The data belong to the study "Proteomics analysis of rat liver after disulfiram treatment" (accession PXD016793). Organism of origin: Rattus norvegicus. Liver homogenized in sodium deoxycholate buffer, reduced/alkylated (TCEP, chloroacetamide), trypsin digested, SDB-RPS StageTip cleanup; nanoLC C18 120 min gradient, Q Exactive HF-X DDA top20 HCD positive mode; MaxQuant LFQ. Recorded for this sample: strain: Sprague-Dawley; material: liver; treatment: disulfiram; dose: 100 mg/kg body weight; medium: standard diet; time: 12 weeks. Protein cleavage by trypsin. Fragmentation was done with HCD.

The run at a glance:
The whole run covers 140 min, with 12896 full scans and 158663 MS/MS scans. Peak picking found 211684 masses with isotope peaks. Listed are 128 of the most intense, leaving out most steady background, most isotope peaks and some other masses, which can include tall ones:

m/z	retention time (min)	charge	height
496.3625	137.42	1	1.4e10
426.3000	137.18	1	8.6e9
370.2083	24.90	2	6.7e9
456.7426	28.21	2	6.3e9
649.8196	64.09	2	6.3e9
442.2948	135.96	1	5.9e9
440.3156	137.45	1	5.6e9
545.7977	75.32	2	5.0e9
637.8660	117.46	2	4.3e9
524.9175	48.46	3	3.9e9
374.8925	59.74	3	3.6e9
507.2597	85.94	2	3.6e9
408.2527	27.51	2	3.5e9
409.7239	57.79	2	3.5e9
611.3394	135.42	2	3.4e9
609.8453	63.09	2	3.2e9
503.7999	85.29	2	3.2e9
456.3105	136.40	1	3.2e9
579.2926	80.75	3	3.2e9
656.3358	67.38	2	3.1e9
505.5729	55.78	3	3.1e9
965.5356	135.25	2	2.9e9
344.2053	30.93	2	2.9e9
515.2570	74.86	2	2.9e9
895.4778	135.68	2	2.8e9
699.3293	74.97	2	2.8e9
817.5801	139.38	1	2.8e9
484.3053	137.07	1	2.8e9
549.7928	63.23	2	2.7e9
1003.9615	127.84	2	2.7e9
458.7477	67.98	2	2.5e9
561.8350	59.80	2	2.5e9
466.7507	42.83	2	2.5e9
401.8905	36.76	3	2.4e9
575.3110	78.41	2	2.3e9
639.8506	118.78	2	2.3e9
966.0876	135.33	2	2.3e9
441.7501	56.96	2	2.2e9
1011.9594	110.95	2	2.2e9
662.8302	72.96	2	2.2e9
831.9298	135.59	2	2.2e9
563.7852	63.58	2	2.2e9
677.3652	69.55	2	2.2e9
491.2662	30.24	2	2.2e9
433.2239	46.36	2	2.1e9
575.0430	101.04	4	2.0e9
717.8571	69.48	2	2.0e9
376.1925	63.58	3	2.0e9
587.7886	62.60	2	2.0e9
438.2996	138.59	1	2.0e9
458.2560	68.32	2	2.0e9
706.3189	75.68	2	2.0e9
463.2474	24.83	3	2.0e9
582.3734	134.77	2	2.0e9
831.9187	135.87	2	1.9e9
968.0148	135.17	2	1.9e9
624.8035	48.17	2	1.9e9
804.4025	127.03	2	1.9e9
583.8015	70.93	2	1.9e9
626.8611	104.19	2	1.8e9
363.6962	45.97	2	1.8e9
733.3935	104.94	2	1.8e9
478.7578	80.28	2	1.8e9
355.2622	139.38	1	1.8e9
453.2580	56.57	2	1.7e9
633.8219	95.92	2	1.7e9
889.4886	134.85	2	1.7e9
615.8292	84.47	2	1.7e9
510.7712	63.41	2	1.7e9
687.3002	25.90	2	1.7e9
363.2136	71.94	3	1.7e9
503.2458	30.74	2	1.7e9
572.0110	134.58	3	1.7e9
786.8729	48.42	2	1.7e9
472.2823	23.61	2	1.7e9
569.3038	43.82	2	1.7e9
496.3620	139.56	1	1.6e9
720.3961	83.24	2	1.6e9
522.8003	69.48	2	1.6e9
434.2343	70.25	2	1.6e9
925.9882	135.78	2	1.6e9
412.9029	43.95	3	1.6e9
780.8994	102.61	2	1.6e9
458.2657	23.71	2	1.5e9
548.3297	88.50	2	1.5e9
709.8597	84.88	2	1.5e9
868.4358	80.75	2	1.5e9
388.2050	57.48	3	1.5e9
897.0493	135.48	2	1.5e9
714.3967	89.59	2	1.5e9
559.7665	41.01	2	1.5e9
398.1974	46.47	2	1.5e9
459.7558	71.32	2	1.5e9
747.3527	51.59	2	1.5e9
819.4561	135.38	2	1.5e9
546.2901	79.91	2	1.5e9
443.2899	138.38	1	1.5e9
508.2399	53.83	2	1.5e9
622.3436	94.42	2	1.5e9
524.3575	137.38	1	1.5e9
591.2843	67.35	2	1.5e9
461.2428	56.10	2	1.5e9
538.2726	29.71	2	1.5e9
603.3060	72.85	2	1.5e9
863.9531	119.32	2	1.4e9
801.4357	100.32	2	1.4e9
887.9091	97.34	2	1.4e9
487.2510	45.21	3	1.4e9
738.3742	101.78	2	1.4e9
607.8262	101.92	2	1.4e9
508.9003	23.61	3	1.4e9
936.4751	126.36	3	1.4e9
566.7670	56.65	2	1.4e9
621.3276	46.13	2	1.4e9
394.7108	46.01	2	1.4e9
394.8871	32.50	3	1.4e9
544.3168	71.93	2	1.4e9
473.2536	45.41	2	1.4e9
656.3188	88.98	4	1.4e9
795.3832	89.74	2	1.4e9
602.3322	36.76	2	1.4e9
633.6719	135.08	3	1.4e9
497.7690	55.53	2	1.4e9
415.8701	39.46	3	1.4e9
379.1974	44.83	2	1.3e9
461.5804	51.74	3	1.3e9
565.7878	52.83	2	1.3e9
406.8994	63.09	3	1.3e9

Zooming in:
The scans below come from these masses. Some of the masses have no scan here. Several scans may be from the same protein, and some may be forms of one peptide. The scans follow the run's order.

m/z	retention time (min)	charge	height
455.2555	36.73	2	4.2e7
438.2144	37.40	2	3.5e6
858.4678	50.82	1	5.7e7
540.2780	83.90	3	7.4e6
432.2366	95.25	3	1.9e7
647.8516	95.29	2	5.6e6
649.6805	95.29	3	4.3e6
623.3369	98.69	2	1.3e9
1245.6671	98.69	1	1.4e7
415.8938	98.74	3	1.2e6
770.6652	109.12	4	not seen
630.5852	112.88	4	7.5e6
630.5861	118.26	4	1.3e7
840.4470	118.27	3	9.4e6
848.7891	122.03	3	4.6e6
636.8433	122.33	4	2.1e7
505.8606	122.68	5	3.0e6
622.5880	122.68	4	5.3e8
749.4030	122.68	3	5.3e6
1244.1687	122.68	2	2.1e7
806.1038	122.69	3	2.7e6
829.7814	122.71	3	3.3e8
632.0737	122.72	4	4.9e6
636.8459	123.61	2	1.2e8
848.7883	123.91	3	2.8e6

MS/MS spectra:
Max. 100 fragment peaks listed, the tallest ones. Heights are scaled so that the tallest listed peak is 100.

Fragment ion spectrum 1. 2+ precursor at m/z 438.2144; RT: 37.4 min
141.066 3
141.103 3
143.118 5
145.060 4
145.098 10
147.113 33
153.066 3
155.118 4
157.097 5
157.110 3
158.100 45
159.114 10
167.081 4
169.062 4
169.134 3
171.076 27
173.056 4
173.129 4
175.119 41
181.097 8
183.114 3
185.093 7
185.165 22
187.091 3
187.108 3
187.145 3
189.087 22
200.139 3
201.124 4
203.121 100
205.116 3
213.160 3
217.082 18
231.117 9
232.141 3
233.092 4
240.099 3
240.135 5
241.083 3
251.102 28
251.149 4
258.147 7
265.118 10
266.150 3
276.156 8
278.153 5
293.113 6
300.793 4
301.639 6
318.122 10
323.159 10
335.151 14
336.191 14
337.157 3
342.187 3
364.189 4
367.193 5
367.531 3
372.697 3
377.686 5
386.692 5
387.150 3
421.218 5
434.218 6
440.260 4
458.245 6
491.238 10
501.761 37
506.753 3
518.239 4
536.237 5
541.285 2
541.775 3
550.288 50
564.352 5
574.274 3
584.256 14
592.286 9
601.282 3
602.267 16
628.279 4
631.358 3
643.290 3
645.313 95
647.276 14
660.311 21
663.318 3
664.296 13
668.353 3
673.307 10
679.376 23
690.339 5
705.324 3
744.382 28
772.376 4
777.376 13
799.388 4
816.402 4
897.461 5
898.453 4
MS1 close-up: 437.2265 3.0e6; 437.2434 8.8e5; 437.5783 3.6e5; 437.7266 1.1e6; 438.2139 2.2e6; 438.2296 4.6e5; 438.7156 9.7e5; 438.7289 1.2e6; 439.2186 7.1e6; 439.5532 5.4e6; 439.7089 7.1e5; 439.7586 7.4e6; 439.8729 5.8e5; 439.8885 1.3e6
Peak labels:
y1: 175.12
y2: 335.15
y3: 434.22
y4: 491.24
y5: 574.27
y6: 645.31
y6++: 323.16
y7: 744.38
y7++: 372.70
b2: 231.12
b6: 541.29
y1-H2O: 157.11
y2-NH3: 318.12
y6-NH3: 628.28
a2: 203.12
internal T[Dehydrated]GV: 240.14
Best match: MVAT[Dehydrated]GVC[Carbamidomethyl]R
Confidence: 0.55

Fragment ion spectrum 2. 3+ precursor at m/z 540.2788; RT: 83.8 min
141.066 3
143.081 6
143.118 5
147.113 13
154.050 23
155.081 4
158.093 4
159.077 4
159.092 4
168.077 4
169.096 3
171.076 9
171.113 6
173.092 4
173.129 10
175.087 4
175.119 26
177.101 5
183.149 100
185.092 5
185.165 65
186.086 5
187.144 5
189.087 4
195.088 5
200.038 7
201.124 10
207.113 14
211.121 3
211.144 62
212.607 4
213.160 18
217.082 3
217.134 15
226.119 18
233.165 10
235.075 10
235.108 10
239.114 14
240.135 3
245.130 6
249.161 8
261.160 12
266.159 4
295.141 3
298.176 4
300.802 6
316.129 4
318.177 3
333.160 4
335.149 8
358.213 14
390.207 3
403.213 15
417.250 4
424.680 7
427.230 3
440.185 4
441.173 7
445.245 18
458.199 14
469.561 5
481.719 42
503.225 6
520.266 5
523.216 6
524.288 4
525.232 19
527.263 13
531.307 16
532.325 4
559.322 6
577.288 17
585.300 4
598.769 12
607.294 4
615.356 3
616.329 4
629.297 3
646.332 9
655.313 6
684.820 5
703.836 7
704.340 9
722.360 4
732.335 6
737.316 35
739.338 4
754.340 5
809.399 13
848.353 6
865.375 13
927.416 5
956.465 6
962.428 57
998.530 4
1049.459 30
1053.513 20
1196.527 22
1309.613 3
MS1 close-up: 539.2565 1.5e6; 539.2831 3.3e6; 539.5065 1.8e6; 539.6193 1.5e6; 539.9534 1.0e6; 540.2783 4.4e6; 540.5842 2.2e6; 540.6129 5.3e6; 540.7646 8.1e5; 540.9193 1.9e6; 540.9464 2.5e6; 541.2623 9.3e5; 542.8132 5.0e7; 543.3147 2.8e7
Peak labels:
y1: 175.12
y2: 335.15
y2++: 168.08
y3: 520.27
y4: 577.29
y5: 737.32
y6: 865.38
y7: 962.43
y7++: 481.72
y8: 1049.46
y8++: 525.23
y9: 1196.53
y9++: 598.77
y10: 1309.61
y10++: 655.31
y11++: 703.84
y11+++: 469.56
b2: 213.16
y1-NH3: 158.09
y6-NH3: 848.35
y6-NH3++: 424.68
a2: 185.17
internal PLF: 358.21
internal PLFS: 445.25
y11++ 13C: 704.34
Best match: VIPLFSPQC[Carbamidomethyl]GK[Carbamidomethyl]C[Carbamidomethyl]R
Confidence: 0.90

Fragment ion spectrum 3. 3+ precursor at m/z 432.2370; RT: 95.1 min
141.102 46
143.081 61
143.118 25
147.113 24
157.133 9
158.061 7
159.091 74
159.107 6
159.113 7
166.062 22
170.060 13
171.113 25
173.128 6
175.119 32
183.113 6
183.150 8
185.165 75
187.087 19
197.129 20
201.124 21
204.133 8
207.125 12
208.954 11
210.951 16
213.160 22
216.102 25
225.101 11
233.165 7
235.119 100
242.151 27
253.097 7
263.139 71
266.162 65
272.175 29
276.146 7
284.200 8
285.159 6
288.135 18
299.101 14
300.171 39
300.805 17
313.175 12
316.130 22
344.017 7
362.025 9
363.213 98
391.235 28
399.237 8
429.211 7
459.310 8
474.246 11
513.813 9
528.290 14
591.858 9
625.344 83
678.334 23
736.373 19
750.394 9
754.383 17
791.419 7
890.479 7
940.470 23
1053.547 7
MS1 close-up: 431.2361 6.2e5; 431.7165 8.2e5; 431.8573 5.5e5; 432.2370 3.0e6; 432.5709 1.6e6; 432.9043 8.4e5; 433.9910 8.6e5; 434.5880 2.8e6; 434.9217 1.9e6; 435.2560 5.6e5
Peak labels:
y2: 263.14
y3: 391.24
y4: 528.29
y5: 625.34
y5++: 313.18
y6: 754.38
y7: 940.47
y8: 1053.55
b2: 143.08
b3: 242.15
y6-H2O: 736.37
internal PHK: 363.21
internal VLW: 399.24
internal LWE: 429.21
imm W: 159.09
Best match: AAVLWEPHKPF
Confidence: 0.99

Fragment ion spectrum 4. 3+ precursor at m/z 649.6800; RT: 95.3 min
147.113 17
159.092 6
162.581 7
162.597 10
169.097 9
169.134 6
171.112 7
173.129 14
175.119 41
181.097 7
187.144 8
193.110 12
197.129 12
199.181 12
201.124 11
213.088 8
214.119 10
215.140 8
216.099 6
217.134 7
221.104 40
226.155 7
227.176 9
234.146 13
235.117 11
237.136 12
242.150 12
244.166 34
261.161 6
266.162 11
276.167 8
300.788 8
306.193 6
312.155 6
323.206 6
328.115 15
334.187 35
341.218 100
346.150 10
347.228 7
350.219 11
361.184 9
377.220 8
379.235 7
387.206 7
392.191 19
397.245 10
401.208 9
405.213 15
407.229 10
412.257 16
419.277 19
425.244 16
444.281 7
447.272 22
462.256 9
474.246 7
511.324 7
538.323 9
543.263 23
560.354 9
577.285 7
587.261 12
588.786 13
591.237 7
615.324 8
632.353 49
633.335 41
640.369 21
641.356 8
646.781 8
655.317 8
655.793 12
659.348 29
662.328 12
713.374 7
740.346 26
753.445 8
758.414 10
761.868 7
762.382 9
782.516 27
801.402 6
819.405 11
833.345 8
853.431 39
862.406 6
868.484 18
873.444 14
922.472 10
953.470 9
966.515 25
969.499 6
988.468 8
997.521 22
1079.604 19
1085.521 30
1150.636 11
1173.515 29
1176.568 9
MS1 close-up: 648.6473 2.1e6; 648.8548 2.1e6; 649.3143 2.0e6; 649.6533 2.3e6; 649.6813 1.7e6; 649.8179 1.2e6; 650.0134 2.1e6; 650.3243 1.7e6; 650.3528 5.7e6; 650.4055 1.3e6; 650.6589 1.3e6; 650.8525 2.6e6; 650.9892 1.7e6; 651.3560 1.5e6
Peak labels:
y1: 147.11
y2: 244.17
y3: 341.22
y3++: 171.11
y4: 412.26
y5: 511.32
y6: 640.37
y7: 753.45
y8: 868.48
y9: 997.52
y2-H2O: 226.16
y3-H2O: 323.21
y3-NH3++: 162.60
b3-H2O: 346.15
b4-H2O: 474.25
b7-H2O: 819.41
b10-H2O: 1176.57
b10-H2O++: 588.79
Best match: EPHKPFTIEDIEVAPPK
Confidence: 0.99

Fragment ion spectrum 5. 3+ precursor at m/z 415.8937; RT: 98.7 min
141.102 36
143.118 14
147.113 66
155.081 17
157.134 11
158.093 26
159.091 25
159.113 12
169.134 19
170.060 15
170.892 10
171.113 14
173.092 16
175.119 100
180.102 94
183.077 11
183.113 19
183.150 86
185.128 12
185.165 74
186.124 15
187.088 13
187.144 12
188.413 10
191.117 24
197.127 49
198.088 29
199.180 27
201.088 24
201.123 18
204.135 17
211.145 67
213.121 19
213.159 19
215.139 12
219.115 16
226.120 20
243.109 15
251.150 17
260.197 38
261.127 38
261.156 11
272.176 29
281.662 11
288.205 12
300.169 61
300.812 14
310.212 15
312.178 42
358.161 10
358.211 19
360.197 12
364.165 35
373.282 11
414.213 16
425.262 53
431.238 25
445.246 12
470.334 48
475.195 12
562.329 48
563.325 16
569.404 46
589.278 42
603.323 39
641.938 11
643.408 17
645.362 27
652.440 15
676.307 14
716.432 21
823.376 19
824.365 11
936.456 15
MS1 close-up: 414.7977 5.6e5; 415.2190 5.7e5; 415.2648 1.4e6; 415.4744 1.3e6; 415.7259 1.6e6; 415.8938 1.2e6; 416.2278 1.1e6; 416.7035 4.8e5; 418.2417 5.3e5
Compared with scan 2, this peptide measures about 373.16 Da lighter. The peaks in common include scan 2's b2. Moved by the same mass: scan 2's y3 to 147.11 (y1 here), y4 to 204.14 (y2 here), y5 to 364.17 (y3 here), y7 to 589.28 (y5 here), y8 to 676.31 (y6 here).
Peak labels:
y1: 147.11
y2: 204.14
y3: 364.17
y5: 589.28
y6: 676.31
y7: 823.38
y8: 936.46
b2: 213.16
b3: 310.21
y2-H2O: 186.12
y4-NH3: 475.20
a2: 185.17
Best match: VIPLFSPQC[Carbamidomethyl]GK
Confidence: 0.99

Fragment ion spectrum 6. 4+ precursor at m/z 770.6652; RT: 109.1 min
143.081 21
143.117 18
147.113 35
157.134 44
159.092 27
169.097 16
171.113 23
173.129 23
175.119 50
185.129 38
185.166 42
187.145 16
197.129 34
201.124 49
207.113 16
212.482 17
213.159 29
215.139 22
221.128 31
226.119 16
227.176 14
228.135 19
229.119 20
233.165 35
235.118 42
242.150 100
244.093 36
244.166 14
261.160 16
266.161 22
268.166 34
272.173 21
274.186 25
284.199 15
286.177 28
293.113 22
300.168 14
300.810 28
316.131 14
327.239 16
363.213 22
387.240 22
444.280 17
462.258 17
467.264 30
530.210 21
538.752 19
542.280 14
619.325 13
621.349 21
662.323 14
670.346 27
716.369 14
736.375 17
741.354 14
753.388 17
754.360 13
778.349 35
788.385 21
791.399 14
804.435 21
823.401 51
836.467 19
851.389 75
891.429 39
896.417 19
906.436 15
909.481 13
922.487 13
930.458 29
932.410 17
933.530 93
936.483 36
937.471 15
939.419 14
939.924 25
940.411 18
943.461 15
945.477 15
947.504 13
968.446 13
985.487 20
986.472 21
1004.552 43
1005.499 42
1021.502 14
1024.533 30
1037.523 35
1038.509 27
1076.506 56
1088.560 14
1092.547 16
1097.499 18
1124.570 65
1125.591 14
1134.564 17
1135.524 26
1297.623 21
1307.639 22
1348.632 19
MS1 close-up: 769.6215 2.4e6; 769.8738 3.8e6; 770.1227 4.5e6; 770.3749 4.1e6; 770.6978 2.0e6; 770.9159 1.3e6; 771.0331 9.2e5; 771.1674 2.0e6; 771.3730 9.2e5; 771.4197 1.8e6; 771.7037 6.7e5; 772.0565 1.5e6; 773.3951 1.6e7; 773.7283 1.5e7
Peak labels:
y1: 175.12
y2: 274.19
y7: 836.47
y8: 933.53
y8++: 467.26
y9: 1004.55
y18++: 1024.53
b2: 143.08
b3: 242.15
b6: 670.35
b19+++: 716.37
imm W: 159.09
Best match: AAVLWEPHKPFTIEDIEVAPPKAHEVR
Confidence: 0.90

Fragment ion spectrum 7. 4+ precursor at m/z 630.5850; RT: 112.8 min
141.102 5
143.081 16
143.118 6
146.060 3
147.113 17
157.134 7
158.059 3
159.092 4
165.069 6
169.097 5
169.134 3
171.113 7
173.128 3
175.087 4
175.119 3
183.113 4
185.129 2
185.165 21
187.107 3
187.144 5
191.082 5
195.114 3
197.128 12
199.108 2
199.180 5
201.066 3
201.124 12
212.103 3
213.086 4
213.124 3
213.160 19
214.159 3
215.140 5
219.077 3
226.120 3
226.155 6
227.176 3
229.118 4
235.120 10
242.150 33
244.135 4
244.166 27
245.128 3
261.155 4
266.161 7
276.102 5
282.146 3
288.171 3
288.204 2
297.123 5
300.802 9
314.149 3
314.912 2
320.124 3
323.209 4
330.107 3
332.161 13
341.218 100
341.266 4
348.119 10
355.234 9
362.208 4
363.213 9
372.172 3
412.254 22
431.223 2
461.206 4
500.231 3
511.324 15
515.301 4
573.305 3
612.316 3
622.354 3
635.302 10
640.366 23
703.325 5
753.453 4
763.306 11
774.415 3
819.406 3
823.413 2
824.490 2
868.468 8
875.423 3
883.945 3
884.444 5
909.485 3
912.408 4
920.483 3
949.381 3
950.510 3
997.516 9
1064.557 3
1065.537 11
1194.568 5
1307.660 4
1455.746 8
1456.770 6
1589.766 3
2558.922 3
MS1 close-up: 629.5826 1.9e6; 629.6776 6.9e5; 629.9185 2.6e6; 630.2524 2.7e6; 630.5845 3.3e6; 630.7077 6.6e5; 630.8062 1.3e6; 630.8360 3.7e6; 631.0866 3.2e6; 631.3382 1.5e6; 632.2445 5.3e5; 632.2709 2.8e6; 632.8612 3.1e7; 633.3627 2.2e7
Against scan 4, this peptide measures about 572.29 Da heavier. Shared peaks include that scan's y3, y3++, y4, y5, y6, y7, y8 and y9.
Peak labels:
y1: 147.11
y2: 244.17
y3: 341.22
y3++: 171.11
y4: 412.25
y5: 511.32
y6: 640.37
y7: 753.45
y8: 868.47
y9: 997.52
y16++: 909.49
b2: 143.08
b3: 242.15
b4: 355.23
b5: 573.31
b9: 1064.56
b15++: 883.95
y2-H2O: 226.16
y3-H2O: 323.21
y6-H2O: 622.35
b15-NH3++: 875.42
internal AP-CO: 141.10
internal AP: 169.10
internal VL-CO: 185.17
internal TI-CO: 187.14
internal PP: 195.11
internal TI-H2O: 197.13
internal DI-CO: 201.12
internal VL: 213.16
internal TI: 215.14
internal DI: 229.12
internal PH: 235.12
internal PF: 245.13
internal HK: 266.16
internal W[Dioxidation]E-CO: 320.12
internal W[Dioxidation]E-H2O: 330.11
internal LW[Dioxidation]: 332.16
internal W[Dioxidation]E: 348.12
internal FTI: 362.21
internal PHK: 363.21
internal LW[Dioxidation]E: 461.21
internal PFTIED: 703.33
imm W: 159.09
b15++ 13C: 884.44
Best match: AAVLW[Dioxidation]EPHKPFTIEDIEVAPPK
Confidence: 0.90

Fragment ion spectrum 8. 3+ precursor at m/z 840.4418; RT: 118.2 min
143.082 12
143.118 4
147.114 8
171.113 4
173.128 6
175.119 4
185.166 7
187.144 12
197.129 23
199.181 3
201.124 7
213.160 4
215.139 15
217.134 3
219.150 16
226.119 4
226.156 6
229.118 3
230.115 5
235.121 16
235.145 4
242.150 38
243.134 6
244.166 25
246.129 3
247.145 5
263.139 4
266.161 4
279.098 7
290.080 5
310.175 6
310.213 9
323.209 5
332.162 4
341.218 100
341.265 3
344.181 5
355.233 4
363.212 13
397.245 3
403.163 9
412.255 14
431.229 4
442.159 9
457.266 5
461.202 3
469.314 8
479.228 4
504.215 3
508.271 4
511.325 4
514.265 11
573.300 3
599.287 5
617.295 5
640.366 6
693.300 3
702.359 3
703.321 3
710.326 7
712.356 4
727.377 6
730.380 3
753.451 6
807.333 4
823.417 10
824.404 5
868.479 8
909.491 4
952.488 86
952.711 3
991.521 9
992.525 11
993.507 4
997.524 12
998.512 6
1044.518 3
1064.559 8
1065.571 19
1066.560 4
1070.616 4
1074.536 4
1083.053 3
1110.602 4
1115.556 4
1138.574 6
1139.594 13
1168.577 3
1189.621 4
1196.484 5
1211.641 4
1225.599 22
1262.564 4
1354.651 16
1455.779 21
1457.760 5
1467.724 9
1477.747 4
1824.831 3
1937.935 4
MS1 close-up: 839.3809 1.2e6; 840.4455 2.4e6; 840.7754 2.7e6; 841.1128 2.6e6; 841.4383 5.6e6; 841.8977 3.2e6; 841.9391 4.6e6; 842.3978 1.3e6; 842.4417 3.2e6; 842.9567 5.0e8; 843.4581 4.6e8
Same neutral mass as scan 7, in a different charge state, but 5 min later. Recurring here: scan 7's y3++, y4, y5, y6, y7, y8, y9 and y16++.
Peak labels:
y1: 147.11
y2: 244.17
y3: 341.22
y3++: 171.11
y4: 412.26
y5: 511.33
y6: 640.37
y7: 753.45
y8: 868.48
y9: 997.52
y10: 1110.60
y11: 1211.64
y13: 1455.78
y16++: 909.49
y18++: 1083.05
y19++: 1139.59
b2: 143.08
b3: 242.15
b4: 355.23
b5: 573.30
b9: 1064.56
b20++: 1138.57
y2-H2O: 226.16
y3-H2O: 323.21
y18-NH3++: 1074.54
internal TIE: 344.18
internal PHK: 363.21
internal VLW[Dioxidation]: 431.23
internal LW[Dioxidation]E: 461.20
Best match: AAVLW[Dioxidation]EPHKPFTIEDIEVAPPK
Confidence: 0.90

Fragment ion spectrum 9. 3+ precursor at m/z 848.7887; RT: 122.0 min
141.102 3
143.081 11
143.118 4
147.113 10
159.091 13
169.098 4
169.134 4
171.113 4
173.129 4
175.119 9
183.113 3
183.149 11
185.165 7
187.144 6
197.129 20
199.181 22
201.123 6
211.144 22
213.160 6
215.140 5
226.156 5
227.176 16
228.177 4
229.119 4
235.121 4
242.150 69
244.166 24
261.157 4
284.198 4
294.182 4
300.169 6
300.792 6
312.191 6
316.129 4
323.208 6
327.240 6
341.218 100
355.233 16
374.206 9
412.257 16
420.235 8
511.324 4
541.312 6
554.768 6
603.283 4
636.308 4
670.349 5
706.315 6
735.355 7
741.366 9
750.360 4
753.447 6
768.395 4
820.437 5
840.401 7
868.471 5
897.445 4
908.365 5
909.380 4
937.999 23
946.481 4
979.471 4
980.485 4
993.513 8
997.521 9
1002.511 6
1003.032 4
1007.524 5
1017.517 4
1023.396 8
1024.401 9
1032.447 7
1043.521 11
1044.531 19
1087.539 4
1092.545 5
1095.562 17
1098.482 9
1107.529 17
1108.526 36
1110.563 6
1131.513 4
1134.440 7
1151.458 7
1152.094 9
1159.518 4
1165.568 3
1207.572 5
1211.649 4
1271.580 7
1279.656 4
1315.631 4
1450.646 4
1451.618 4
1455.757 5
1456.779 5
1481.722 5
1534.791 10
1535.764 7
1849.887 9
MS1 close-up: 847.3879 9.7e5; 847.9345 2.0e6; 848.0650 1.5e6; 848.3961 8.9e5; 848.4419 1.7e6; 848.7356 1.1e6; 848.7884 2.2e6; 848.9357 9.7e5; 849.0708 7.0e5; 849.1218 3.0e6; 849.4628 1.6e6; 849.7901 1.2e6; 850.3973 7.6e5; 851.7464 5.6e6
Peak labels:
y1: 147.11
y2: 244.17
y3: 341.22
y3++: 171.11
y4: 412.26
y5: 511.32
y7: 753.45
y8: 868.47
y9: 997.52
y11: 1211.65
y13: 1455.76
y16++: 938.00
y17++: 1002.51
y18++: 1095.56
y19++: 1152.09
b2: 143.08
b3: 242.15
b4: 355.23
b5: 541.31
b6: 670.35
b17++: 1017.52
y2-H2O: 226.16
y3-H2O: 323.21
y9-NH3: 980.49
y17-H2O++: 993.51
a4: 327.24
internal AP-CO: 141.10
internal AP: 169.10
internal VL-CO: 185.17
internal TI-CO: 187.14
internal TI-H2O: 197.13
internal DI-CO: 201.12
internal VL: 213.16
internal TI: 215.14
internal DI: 229.12
internal AVL: 284.20
internal LW: 300.17
internal WE: 316.13
internal PH[Carbamidomethyl]K: 420.24
imm W: 159.09
Best match: AAVLWEPH[Carbamidomethyl]KPFTIEDIEVAPPK
Confidence: 0.40
Alternatives: AAVLWEPHK[Carbamidomethyl]PFTIEDIEVAPPK (confidence 0.30)
Same sequence; the site is what is uncertain.

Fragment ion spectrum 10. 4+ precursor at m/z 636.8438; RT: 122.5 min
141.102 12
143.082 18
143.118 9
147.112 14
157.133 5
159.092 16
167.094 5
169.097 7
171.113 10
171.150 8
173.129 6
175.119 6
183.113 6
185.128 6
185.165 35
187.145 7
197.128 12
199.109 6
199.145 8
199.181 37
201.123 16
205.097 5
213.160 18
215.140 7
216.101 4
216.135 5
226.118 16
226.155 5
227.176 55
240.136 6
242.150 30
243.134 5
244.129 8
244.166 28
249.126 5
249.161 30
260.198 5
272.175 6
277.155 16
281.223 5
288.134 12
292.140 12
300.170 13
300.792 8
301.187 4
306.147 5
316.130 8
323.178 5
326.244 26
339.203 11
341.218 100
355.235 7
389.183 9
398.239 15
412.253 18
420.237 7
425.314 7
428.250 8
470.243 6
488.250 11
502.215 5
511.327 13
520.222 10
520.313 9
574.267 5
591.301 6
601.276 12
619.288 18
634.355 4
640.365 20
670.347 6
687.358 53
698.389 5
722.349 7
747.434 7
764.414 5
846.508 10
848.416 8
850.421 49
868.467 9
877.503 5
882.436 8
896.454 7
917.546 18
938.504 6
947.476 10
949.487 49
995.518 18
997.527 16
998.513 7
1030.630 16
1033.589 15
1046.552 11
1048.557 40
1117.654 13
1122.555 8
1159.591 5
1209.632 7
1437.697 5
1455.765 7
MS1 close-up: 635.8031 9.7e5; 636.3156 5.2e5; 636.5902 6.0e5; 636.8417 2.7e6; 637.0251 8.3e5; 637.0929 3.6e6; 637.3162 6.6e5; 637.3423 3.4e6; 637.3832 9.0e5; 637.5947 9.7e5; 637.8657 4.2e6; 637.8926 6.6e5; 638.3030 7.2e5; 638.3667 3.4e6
Peak labels:
y1: 147.11
y2: 244.17
y3: 341.22
y3++: 171.11
y4: 412.25
y5: 511.33
y6: 640.37
y8: 868.47
y9: 997.53
y13: 1455.77
b2: 143.08
b3: 242.15
b4: 355.24
b6: 670.35
b15++: 896.45
y2-H2O: 226.16
internal PH[Carbamidomethyl]K: 420.24
imm W: 159.09
Best match: AAVLWEPH[Carbamidomethyl]KPFTIEDIEVAPPK
Confidence: 0.40
Alternatives: AAVLWEPHK[Carbamidomethyl]PFTIEDIEVAPPK (confidence 0.30)
Same sequence; the site is what is uncertain.

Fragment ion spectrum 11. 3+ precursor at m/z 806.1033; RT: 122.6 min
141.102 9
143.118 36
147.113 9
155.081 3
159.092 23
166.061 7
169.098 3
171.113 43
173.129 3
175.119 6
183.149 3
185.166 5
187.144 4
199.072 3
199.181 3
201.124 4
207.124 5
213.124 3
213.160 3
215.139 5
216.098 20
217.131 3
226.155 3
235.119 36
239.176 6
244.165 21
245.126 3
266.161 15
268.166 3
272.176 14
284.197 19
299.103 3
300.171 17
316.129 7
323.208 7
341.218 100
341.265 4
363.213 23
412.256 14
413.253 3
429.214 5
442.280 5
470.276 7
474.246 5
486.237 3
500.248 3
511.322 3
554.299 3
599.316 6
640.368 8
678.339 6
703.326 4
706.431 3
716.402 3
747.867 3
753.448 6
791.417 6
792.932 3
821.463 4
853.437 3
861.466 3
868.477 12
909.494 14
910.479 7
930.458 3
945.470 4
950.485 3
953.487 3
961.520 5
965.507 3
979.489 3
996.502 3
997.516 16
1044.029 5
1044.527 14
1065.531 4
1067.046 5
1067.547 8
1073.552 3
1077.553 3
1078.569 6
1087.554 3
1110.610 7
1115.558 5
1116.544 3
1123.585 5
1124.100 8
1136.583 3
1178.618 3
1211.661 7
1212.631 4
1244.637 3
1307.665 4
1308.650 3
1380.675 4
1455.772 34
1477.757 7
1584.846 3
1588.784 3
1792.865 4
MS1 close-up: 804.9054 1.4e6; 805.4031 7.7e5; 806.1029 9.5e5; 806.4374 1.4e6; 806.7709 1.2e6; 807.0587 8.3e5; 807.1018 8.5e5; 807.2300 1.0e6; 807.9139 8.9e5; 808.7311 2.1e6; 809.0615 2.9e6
Relative to scan 4, this peptide measures about 469.27 Da heavier. Recurring here: that scan's y2, y3, y4, y5, y6, y7, y8 and y9.
Peak labels:
y1: 147.11
y2: 244.17
y3: 341.22
y4: 412.26
y5: 511.32
y6: 640.37
y7: 753.45
y8: 868.48
y9: 997.52
y10: 1110.61
y11: 1211.66
y13: 1455.77
y16++: 909.49
y18++: 1067.05
y19++: 1123.59
b2: 171.11
b3: 284.20
b4: 470.28
b5: 599.32
b8: 961.52
b16++: 953.49
y2-H2O: 226.16
y3-H2O: 323.21
y17-NH3++: 965.51
b19-NH3++: 1078.57
a2: 143.12
a4: 442.28
internal AP-CO: 141.10
internal AP: 169.10
internal VL-CO: 185.17
internal TI-CO: 187.14
internal PH-CO: 207.12
internal VL: 213.16
internal TI: 215.14
internal PH: 235.12
internal HK: 266.16
internal VAP: 268.17
internal LW-CO: 272.18
internal LW: 300.17
internal WE: 316.13
internal PHK: 363.21
internal LWE: 429.21
internal PFTIED: 703.33
imm W: 159.09
y18++ 13C: 1067.55
Best match: AVLWEPHKPFTIEDIEVAPPK
Confidence: 0.99

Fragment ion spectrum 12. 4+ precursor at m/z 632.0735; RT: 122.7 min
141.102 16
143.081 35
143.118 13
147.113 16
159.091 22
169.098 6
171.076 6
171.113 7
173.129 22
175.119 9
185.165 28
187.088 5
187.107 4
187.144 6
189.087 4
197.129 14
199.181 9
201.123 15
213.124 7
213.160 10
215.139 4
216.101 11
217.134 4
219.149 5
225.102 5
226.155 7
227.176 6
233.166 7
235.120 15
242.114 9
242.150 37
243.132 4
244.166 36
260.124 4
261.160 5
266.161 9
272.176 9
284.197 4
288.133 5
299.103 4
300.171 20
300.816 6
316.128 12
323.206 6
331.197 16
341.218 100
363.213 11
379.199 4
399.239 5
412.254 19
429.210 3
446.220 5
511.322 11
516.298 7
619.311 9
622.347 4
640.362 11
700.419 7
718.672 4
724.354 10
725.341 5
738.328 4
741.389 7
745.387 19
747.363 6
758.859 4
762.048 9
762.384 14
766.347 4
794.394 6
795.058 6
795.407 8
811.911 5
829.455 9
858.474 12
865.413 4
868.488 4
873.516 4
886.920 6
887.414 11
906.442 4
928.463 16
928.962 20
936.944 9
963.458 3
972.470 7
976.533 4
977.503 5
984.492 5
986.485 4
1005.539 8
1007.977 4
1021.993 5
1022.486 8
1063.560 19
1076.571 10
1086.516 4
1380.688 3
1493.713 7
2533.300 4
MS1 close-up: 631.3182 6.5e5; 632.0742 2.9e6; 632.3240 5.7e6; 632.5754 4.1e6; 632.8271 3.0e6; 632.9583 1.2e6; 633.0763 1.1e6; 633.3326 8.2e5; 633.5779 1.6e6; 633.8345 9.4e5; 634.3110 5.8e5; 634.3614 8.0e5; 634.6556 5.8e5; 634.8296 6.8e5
Against scan 7, the neutral mass is about 5.95 Da heavier. Recurring here: scan 7's b3, y1, y2, y3, y3++, y4, y5 and y6. Moved by the same mass, divided by the ion's charge: that scan's b15++ to 886.92.
Peak labels:
y1: 147.11
y2: 244.17
y3: 341.22
y3++: 171.11
y4: 412.25
y5: 511.32
y6: 640.36
y13: 1493.71
y13++: 747.36
y16++: 928.46
y16+++: 619.31
y18+++: 724.35
y19+++: 762.05
b2: 143.08
b3: 242.15
b15++: 886.92
b17++: 1007.98
y2-H2O: 226.16
y3-H2O: 323.21
internal AVL: 284.20
internal PHK: 363.21
internal VLW: 399.24
internal LWE: 429.21
imm W: 159.09
y19+++ 13C: 762.38
b15++ 13C: 887.41
y16++ 13C: 928.96
Best match: AAVLWEPHKPFTIEDIEVAPPK, carrying a calcium ion in place of two protons (+37.947 Da) at an undetermined site
Confidence: 0.90

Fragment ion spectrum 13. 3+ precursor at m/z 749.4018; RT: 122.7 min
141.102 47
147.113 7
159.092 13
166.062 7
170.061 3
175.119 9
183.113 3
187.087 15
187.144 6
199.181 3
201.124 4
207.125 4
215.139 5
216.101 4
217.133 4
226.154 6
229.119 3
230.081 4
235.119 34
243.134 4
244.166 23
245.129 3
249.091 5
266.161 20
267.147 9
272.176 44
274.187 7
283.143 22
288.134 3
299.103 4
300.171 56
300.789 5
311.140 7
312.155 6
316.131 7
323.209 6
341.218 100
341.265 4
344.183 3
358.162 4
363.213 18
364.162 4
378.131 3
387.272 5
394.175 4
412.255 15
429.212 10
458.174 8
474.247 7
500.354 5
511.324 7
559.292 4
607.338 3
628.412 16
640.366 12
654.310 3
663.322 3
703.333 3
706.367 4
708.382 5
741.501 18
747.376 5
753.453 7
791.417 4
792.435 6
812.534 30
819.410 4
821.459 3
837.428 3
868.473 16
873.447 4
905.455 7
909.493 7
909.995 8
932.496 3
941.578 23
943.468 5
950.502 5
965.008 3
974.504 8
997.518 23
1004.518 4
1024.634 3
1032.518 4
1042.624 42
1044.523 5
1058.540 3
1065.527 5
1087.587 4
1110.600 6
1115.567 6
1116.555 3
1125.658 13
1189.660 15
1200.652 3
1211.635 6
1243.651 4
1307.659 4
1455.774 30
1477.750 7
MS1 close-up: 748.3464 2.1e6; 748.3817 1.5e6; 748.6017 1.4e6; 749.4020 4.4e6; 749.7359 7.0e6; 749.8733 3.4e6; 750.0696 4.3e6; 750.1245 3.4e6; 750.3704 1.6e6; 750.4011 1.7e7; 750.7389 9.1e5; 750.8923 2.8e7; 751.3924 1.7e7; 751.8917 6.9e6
Compared with scan 11, this peptide measures about 170.10 Da lighter. The two peak together, so the shorter may have broken off the longer in the ion source. Recurring here: scan 11's y5, y6, y7, y8, y9, y10, y13 and y16++. Shifted by that mass: scan 11's b4 to 300.17 (b2 here), b5 to 429.21 (b3 here), b8 to 791.42 (b6 here).
Peak labels:
y1: 147.11
y2: 244.17
y3: 341.22
y4: 412.26
y5: 511.32
y6: 640.37
y7: 753.45
y8: 868.47
y9: 997.52
y10: 1110.60
y13: 1455.77
y14++: 792.44
y16++: 909.49
b2: 300.17
b3: 429.21
b5: 663.32
b6: 791.42
b12++: 747.38
y2-H2O: 226.15
y3-H2O: 323.21
y17-H2O++: 965.01
y18-NH3++: 1058.54
a2: 272.18
internal TIE: 344.18
internal IED: 358.16
internal PHK: 363.21
internal EPH: 364.16
internal PHKPF: 607.34
internal PFTIED: 703.33
internal PHKPFT: 708.38
imm W: 159.09
y16++ 13C: 910.00
Best match: LWEPHKPFTIEDIEVAPPK
Confidence: 0.95

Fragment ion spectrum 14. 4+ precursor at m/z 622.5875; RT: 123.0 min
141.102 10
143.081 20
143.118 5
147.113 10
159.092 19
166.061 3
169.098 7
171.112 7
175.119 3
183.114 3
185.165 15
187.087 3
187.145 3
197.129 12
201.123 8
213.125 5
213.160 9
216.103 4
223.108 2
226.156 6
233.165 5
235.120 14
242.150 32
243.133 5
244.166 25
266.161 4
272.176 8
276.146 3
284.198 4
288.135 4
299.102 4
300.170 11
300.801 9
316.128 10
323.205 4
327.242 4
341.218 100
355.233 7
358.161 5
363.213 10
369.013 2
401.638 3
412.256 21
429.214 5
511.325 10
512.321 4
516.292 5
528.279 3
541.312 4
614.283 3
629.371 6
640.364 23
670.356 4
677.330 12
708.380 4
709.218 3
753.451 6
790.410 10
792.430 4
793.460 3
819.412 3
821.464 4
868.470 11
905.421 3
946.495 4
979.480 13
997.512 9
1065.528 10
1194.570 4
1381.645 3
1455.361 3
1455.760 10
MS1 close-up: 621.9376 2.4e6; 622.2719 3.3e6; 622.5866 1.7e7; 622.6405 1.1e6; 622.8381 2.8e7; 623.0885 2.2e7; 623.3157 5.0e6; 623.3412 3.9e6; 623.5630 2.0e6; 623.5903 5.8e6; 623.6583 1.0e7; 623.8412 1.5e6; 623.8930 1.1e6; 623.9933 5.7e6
Against scan 8, this peptide measures about 31.98 Da lighter. Recurring here: scan 8's y3++, y4, y5, y6, y7, y8, y9 and y13. Shifted by that mass: that scan's b5 to 541.31.
Peak labels:
y1: 147.11
y2: 244.17
y3: 341.22
y3++: 171.11
y4: 412.26
y5: 511.33
y6: 640.36
y7: 753.45
y8: 868.47
y9: 997.51
y13: 1455.76
y14++: 792.43
b2: 143.08
b3: 242.15
b4: 355.23
b5: 541.31
b6: 670.36
y2-H2O: 226.16
y3-H2O: 323.21
a4: 327.24
internal AP-CO: 141.10
internal AP: 169.10
internal VL-CO: 185.17
internal VL: 213.16
internal PH: 235.12
internal IE: 243.13
internal HK: 266.16
internal LW-CO: 272.18
internal AVL: 284.20
internal WE-CO: 288.14
internal LW: 300.17
internal WE: 316.13
internal IED: 358.16
internal PHK: 363.21
internal LWE: 429.21
internal VLWE: 528.28
internal PHKPFT: 708.38
imm W: 159.09
Best match: AAVLWEPHKPFTIEDIEVAPPK
Confidence: 0.99

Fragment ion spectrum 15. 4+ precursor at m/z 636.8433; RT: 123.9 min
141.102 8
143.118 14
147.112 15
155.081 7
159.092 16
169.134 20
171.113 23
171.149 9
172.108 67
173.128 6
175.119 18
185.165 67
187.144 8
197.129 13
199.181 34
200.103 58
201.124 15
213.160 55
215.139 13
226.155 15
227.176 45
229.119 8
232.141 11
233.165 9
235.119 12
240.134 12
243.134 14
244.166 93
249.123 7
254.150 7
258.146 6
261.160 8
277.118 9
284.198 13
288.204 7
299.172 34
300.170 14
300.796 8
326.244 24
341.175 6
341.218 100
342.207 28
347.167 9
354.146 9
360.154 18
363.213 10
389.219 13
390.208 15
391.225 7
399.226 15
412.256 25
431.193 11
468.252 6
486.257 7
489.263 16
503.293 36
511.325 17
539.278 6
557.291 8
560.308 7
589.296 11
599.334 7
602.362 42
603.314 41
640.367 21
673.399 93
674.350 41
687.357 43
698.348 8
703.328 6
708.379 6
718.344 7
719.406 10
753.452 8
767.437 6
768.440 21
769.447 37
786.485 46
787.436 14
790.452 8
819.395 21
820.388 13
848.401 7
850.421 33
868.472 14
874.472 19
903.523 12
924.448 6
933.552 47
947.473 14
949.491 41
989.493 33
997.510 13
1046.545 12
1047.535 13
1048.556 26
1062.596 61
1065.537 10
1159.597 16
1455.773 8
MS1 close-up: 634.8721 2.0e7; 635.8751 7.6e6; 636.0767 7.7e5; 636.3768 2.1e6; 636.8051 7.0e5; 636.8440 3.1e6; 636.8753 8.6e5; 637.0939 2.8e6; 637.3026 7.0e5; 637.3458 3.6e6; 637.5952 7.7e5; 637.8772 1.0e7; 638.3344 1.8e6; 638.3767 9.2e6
Against scan 14, the neutral mass is about 57.02 Da heavier. The peaks in common include scan 14's y2, y3, y3++, y5, y6, y7, y8 and y13. Shifted by that mass: scan 14's b2 to 200.10, b3 to 299.17, b4 to 412.26.
Peak labels:
y1: 147.11
y2: 244.17
y3: 341.22
y3++: 171.11
y5: 511.33
y6: 640.37
y7: 753.45
y8: 868.47
y13: 1455.77
b2: 200.10
b3: 299.17
b4: 412.26
y2-H2O: 226.16
a2: 172.11
internal AVL: 284.20
internal PHK: 363.21
internal PFTIED: 703.33
internal PHKPFT: 708.38
imm W: 159.09
Best match: [Carbamidomethyl]-AAVLWEPHKPFTIEDIEVAPPK
Confidence: 0.70

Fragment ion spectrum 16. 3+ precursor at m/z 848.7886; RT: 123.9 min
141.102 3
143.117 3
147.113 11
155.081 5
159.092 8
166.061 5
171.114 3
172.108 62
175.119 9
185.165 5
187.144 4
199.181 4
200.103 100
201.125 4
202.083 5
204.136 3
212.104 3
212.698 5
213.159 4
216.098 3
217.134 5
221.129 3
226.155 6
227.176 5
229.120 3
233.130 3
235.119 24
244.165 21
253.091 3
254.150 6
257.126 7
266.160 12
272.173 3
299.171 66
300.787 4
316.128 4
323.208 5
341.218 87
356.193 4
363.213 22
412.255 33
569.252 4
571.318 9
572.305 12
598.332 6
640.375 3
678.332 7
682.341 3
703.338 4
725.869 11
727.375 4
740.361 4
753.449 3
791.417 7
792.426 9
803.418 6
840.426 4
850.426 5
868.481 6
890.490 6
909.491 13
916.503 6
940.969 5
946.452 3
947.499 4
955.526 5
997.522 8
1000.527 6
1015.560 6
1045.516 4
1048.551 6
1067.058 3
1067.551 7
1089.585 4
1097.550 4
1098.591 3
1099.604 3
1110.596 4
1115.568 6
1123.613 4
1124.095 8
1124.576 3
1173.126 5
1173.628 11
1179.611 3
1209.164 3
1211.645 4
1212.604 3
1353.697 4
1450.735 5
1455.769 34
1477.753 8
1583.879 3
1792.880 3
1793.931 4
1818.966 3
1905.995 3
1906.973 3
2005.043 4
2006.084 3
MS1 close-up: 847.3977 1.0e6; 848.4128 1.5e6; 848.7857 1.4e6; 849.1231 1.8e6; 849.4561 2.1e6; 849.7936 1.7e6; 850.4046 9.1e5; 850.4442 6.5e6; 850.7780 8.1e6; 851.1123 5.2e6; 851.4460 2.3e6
Against scan 14, this peptide measures about 57.02 Da heavier. Recurring here: scan 14's y3, y3++, y6, y7, y8, y9, y13 and y14++. Shifted by that mass: scan 14's b2 to 200.10, b3 to 299.17, b4 to 412.26, b5 to 598.33, b6 to 727.38.
Peak labels:
y1: 147.11
y2: 244.17
y3: 341.22
y3++: 171.11
y6: 640.38
y7: 753.45
y8: 868.48
y9: 997.52
y10: 1110.60
y11: 1211.65
y13: 1455.77
y14: 1583.88
y14++: 792.43
y16++: 909.49
y19++: 1123.61
y20++: 1173.13
b2: 200.10
b3: 299.17
b4: 412.26
b5: 598.33
b6: 727.38
b9: 1089.59
b18++: 1067.06
y2-H2O: 226.16
y3-H2O: 323.21
a2: 172.11
internal VL-CO: 185.17
internal DI-CO: 201.13
internal VL: 213.16
internal DI: 229.12
internal PH: 235.12
internal HK: 266.16
internal WE: 316.13
internal PHK: 363.21
imm W: 159.09
b18++ 13C: 1067.55
y20++ 13C: 1173.63
Best match: [Carbamidomethyl]-AAVLWEPHKPFTIEDIEVAPPK
Confidence: 0.75

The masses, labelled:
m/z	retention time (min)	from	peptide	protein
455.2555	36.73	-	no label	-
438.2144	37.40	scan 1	MVAT[Dehydrated]GVC[Carbamidomethyl]R (uncertain)	Adh1, if the peptide is right
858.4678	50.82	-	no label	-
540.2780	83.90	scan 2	VIPLFSPQC[Carbamidomethyl]GK[Carbamidomethyl]C[Carbamidomethyl]R	Adh1
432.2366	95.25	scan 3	AAVLWEPHKPF	Adh1
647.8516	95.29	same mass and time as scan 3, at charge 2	AAVLWEPHKPF	Adh1
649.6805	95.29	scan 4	EPHKPFTIEDIEVAPPK	Adh1
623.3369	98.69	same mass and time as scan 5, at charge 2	VIPLFSPQC[Carbamidomethyl]GK	Adh1
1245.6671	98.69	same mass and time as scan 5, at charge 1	VIPLFSPQC[Carbamidomethyl]GK	Adh1
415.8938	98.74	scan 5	VIPLFSPQC[Carbamidomethyl]GK	Adh1
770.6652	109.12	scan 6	AAVLWEPHKPFTIEDIEVAPPKAHEVR	Adh1
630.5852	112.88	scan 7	AAVLW[Dioxidation]EPHKPFTIEDIEVAPPK	Adh1
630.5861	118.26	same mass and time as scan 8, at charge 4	AAVLW[Dioxidation]EPHKPFTIEDIEVAPPK	Adh1
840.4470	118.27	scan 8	AAVLW[Dioxidation]EPHKPFTIEDIEVAPPK	Adh1
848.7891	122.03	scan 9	AAVLWEPH[Carbamidomethyl]KPFTIEDIEVAPPK (only a guess)	Adh1, if the peptide is right
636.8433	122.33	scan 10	AAVLWEPH[Carbamidomethyl]KPFTIEDIEVAPPK (only a guess)	Adh1, if the peptide is right
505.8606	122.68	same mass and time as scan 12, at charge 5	AAVLWEPHKPFTIEDIEVAPPK with a calcium ion in place of two protons (+37.947 Da) (unlocalised)	Adh1
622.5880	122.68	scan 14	AAVLWEPHKPFTIEDIEVAPPK	Adh1
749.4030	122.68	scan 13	LWEPHKPFTIEDIEVAPPK	Adh1
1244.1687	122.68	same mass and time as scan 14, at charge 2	AAVLWEPHKPFTIEDIEVAPPK	Adh1
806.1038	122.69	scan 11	AVLWEPHKPFTIEDIEVAPPK	Adh1
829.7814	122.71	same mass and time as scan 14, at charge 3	AAVLWEPHKPFTIEDIEVAPPK	Adh1
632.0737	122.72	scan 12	AAVLWEPHKPFTIEDIEVAPPK plus a calcium ion in place of two protons (+37.947 Da), site not determined	Adh1
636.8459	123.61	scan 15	[Carbamidomethyl]-AAVLWEPHKPFTIEDIEVAPPK (uncertain)	Adh1, if the peptide is right
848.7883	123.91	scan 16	[Carbamidomethyl]-AAVLWEPHKPFTIEDIEVAPPK (uncertain)	Adh1, if the peptide is right

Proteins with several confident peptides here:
- Scans 2, 3, 4, 5, 6, 7, 8, 11, 12, 13 and 14: 8 peptides of Alcohol dehydrogenase 1 (Adh1, P06757). These scans cover residues 12-38 and 90-102 of its 376 residues. Scans 1, 9, 10, 15 and 16 may belong here too.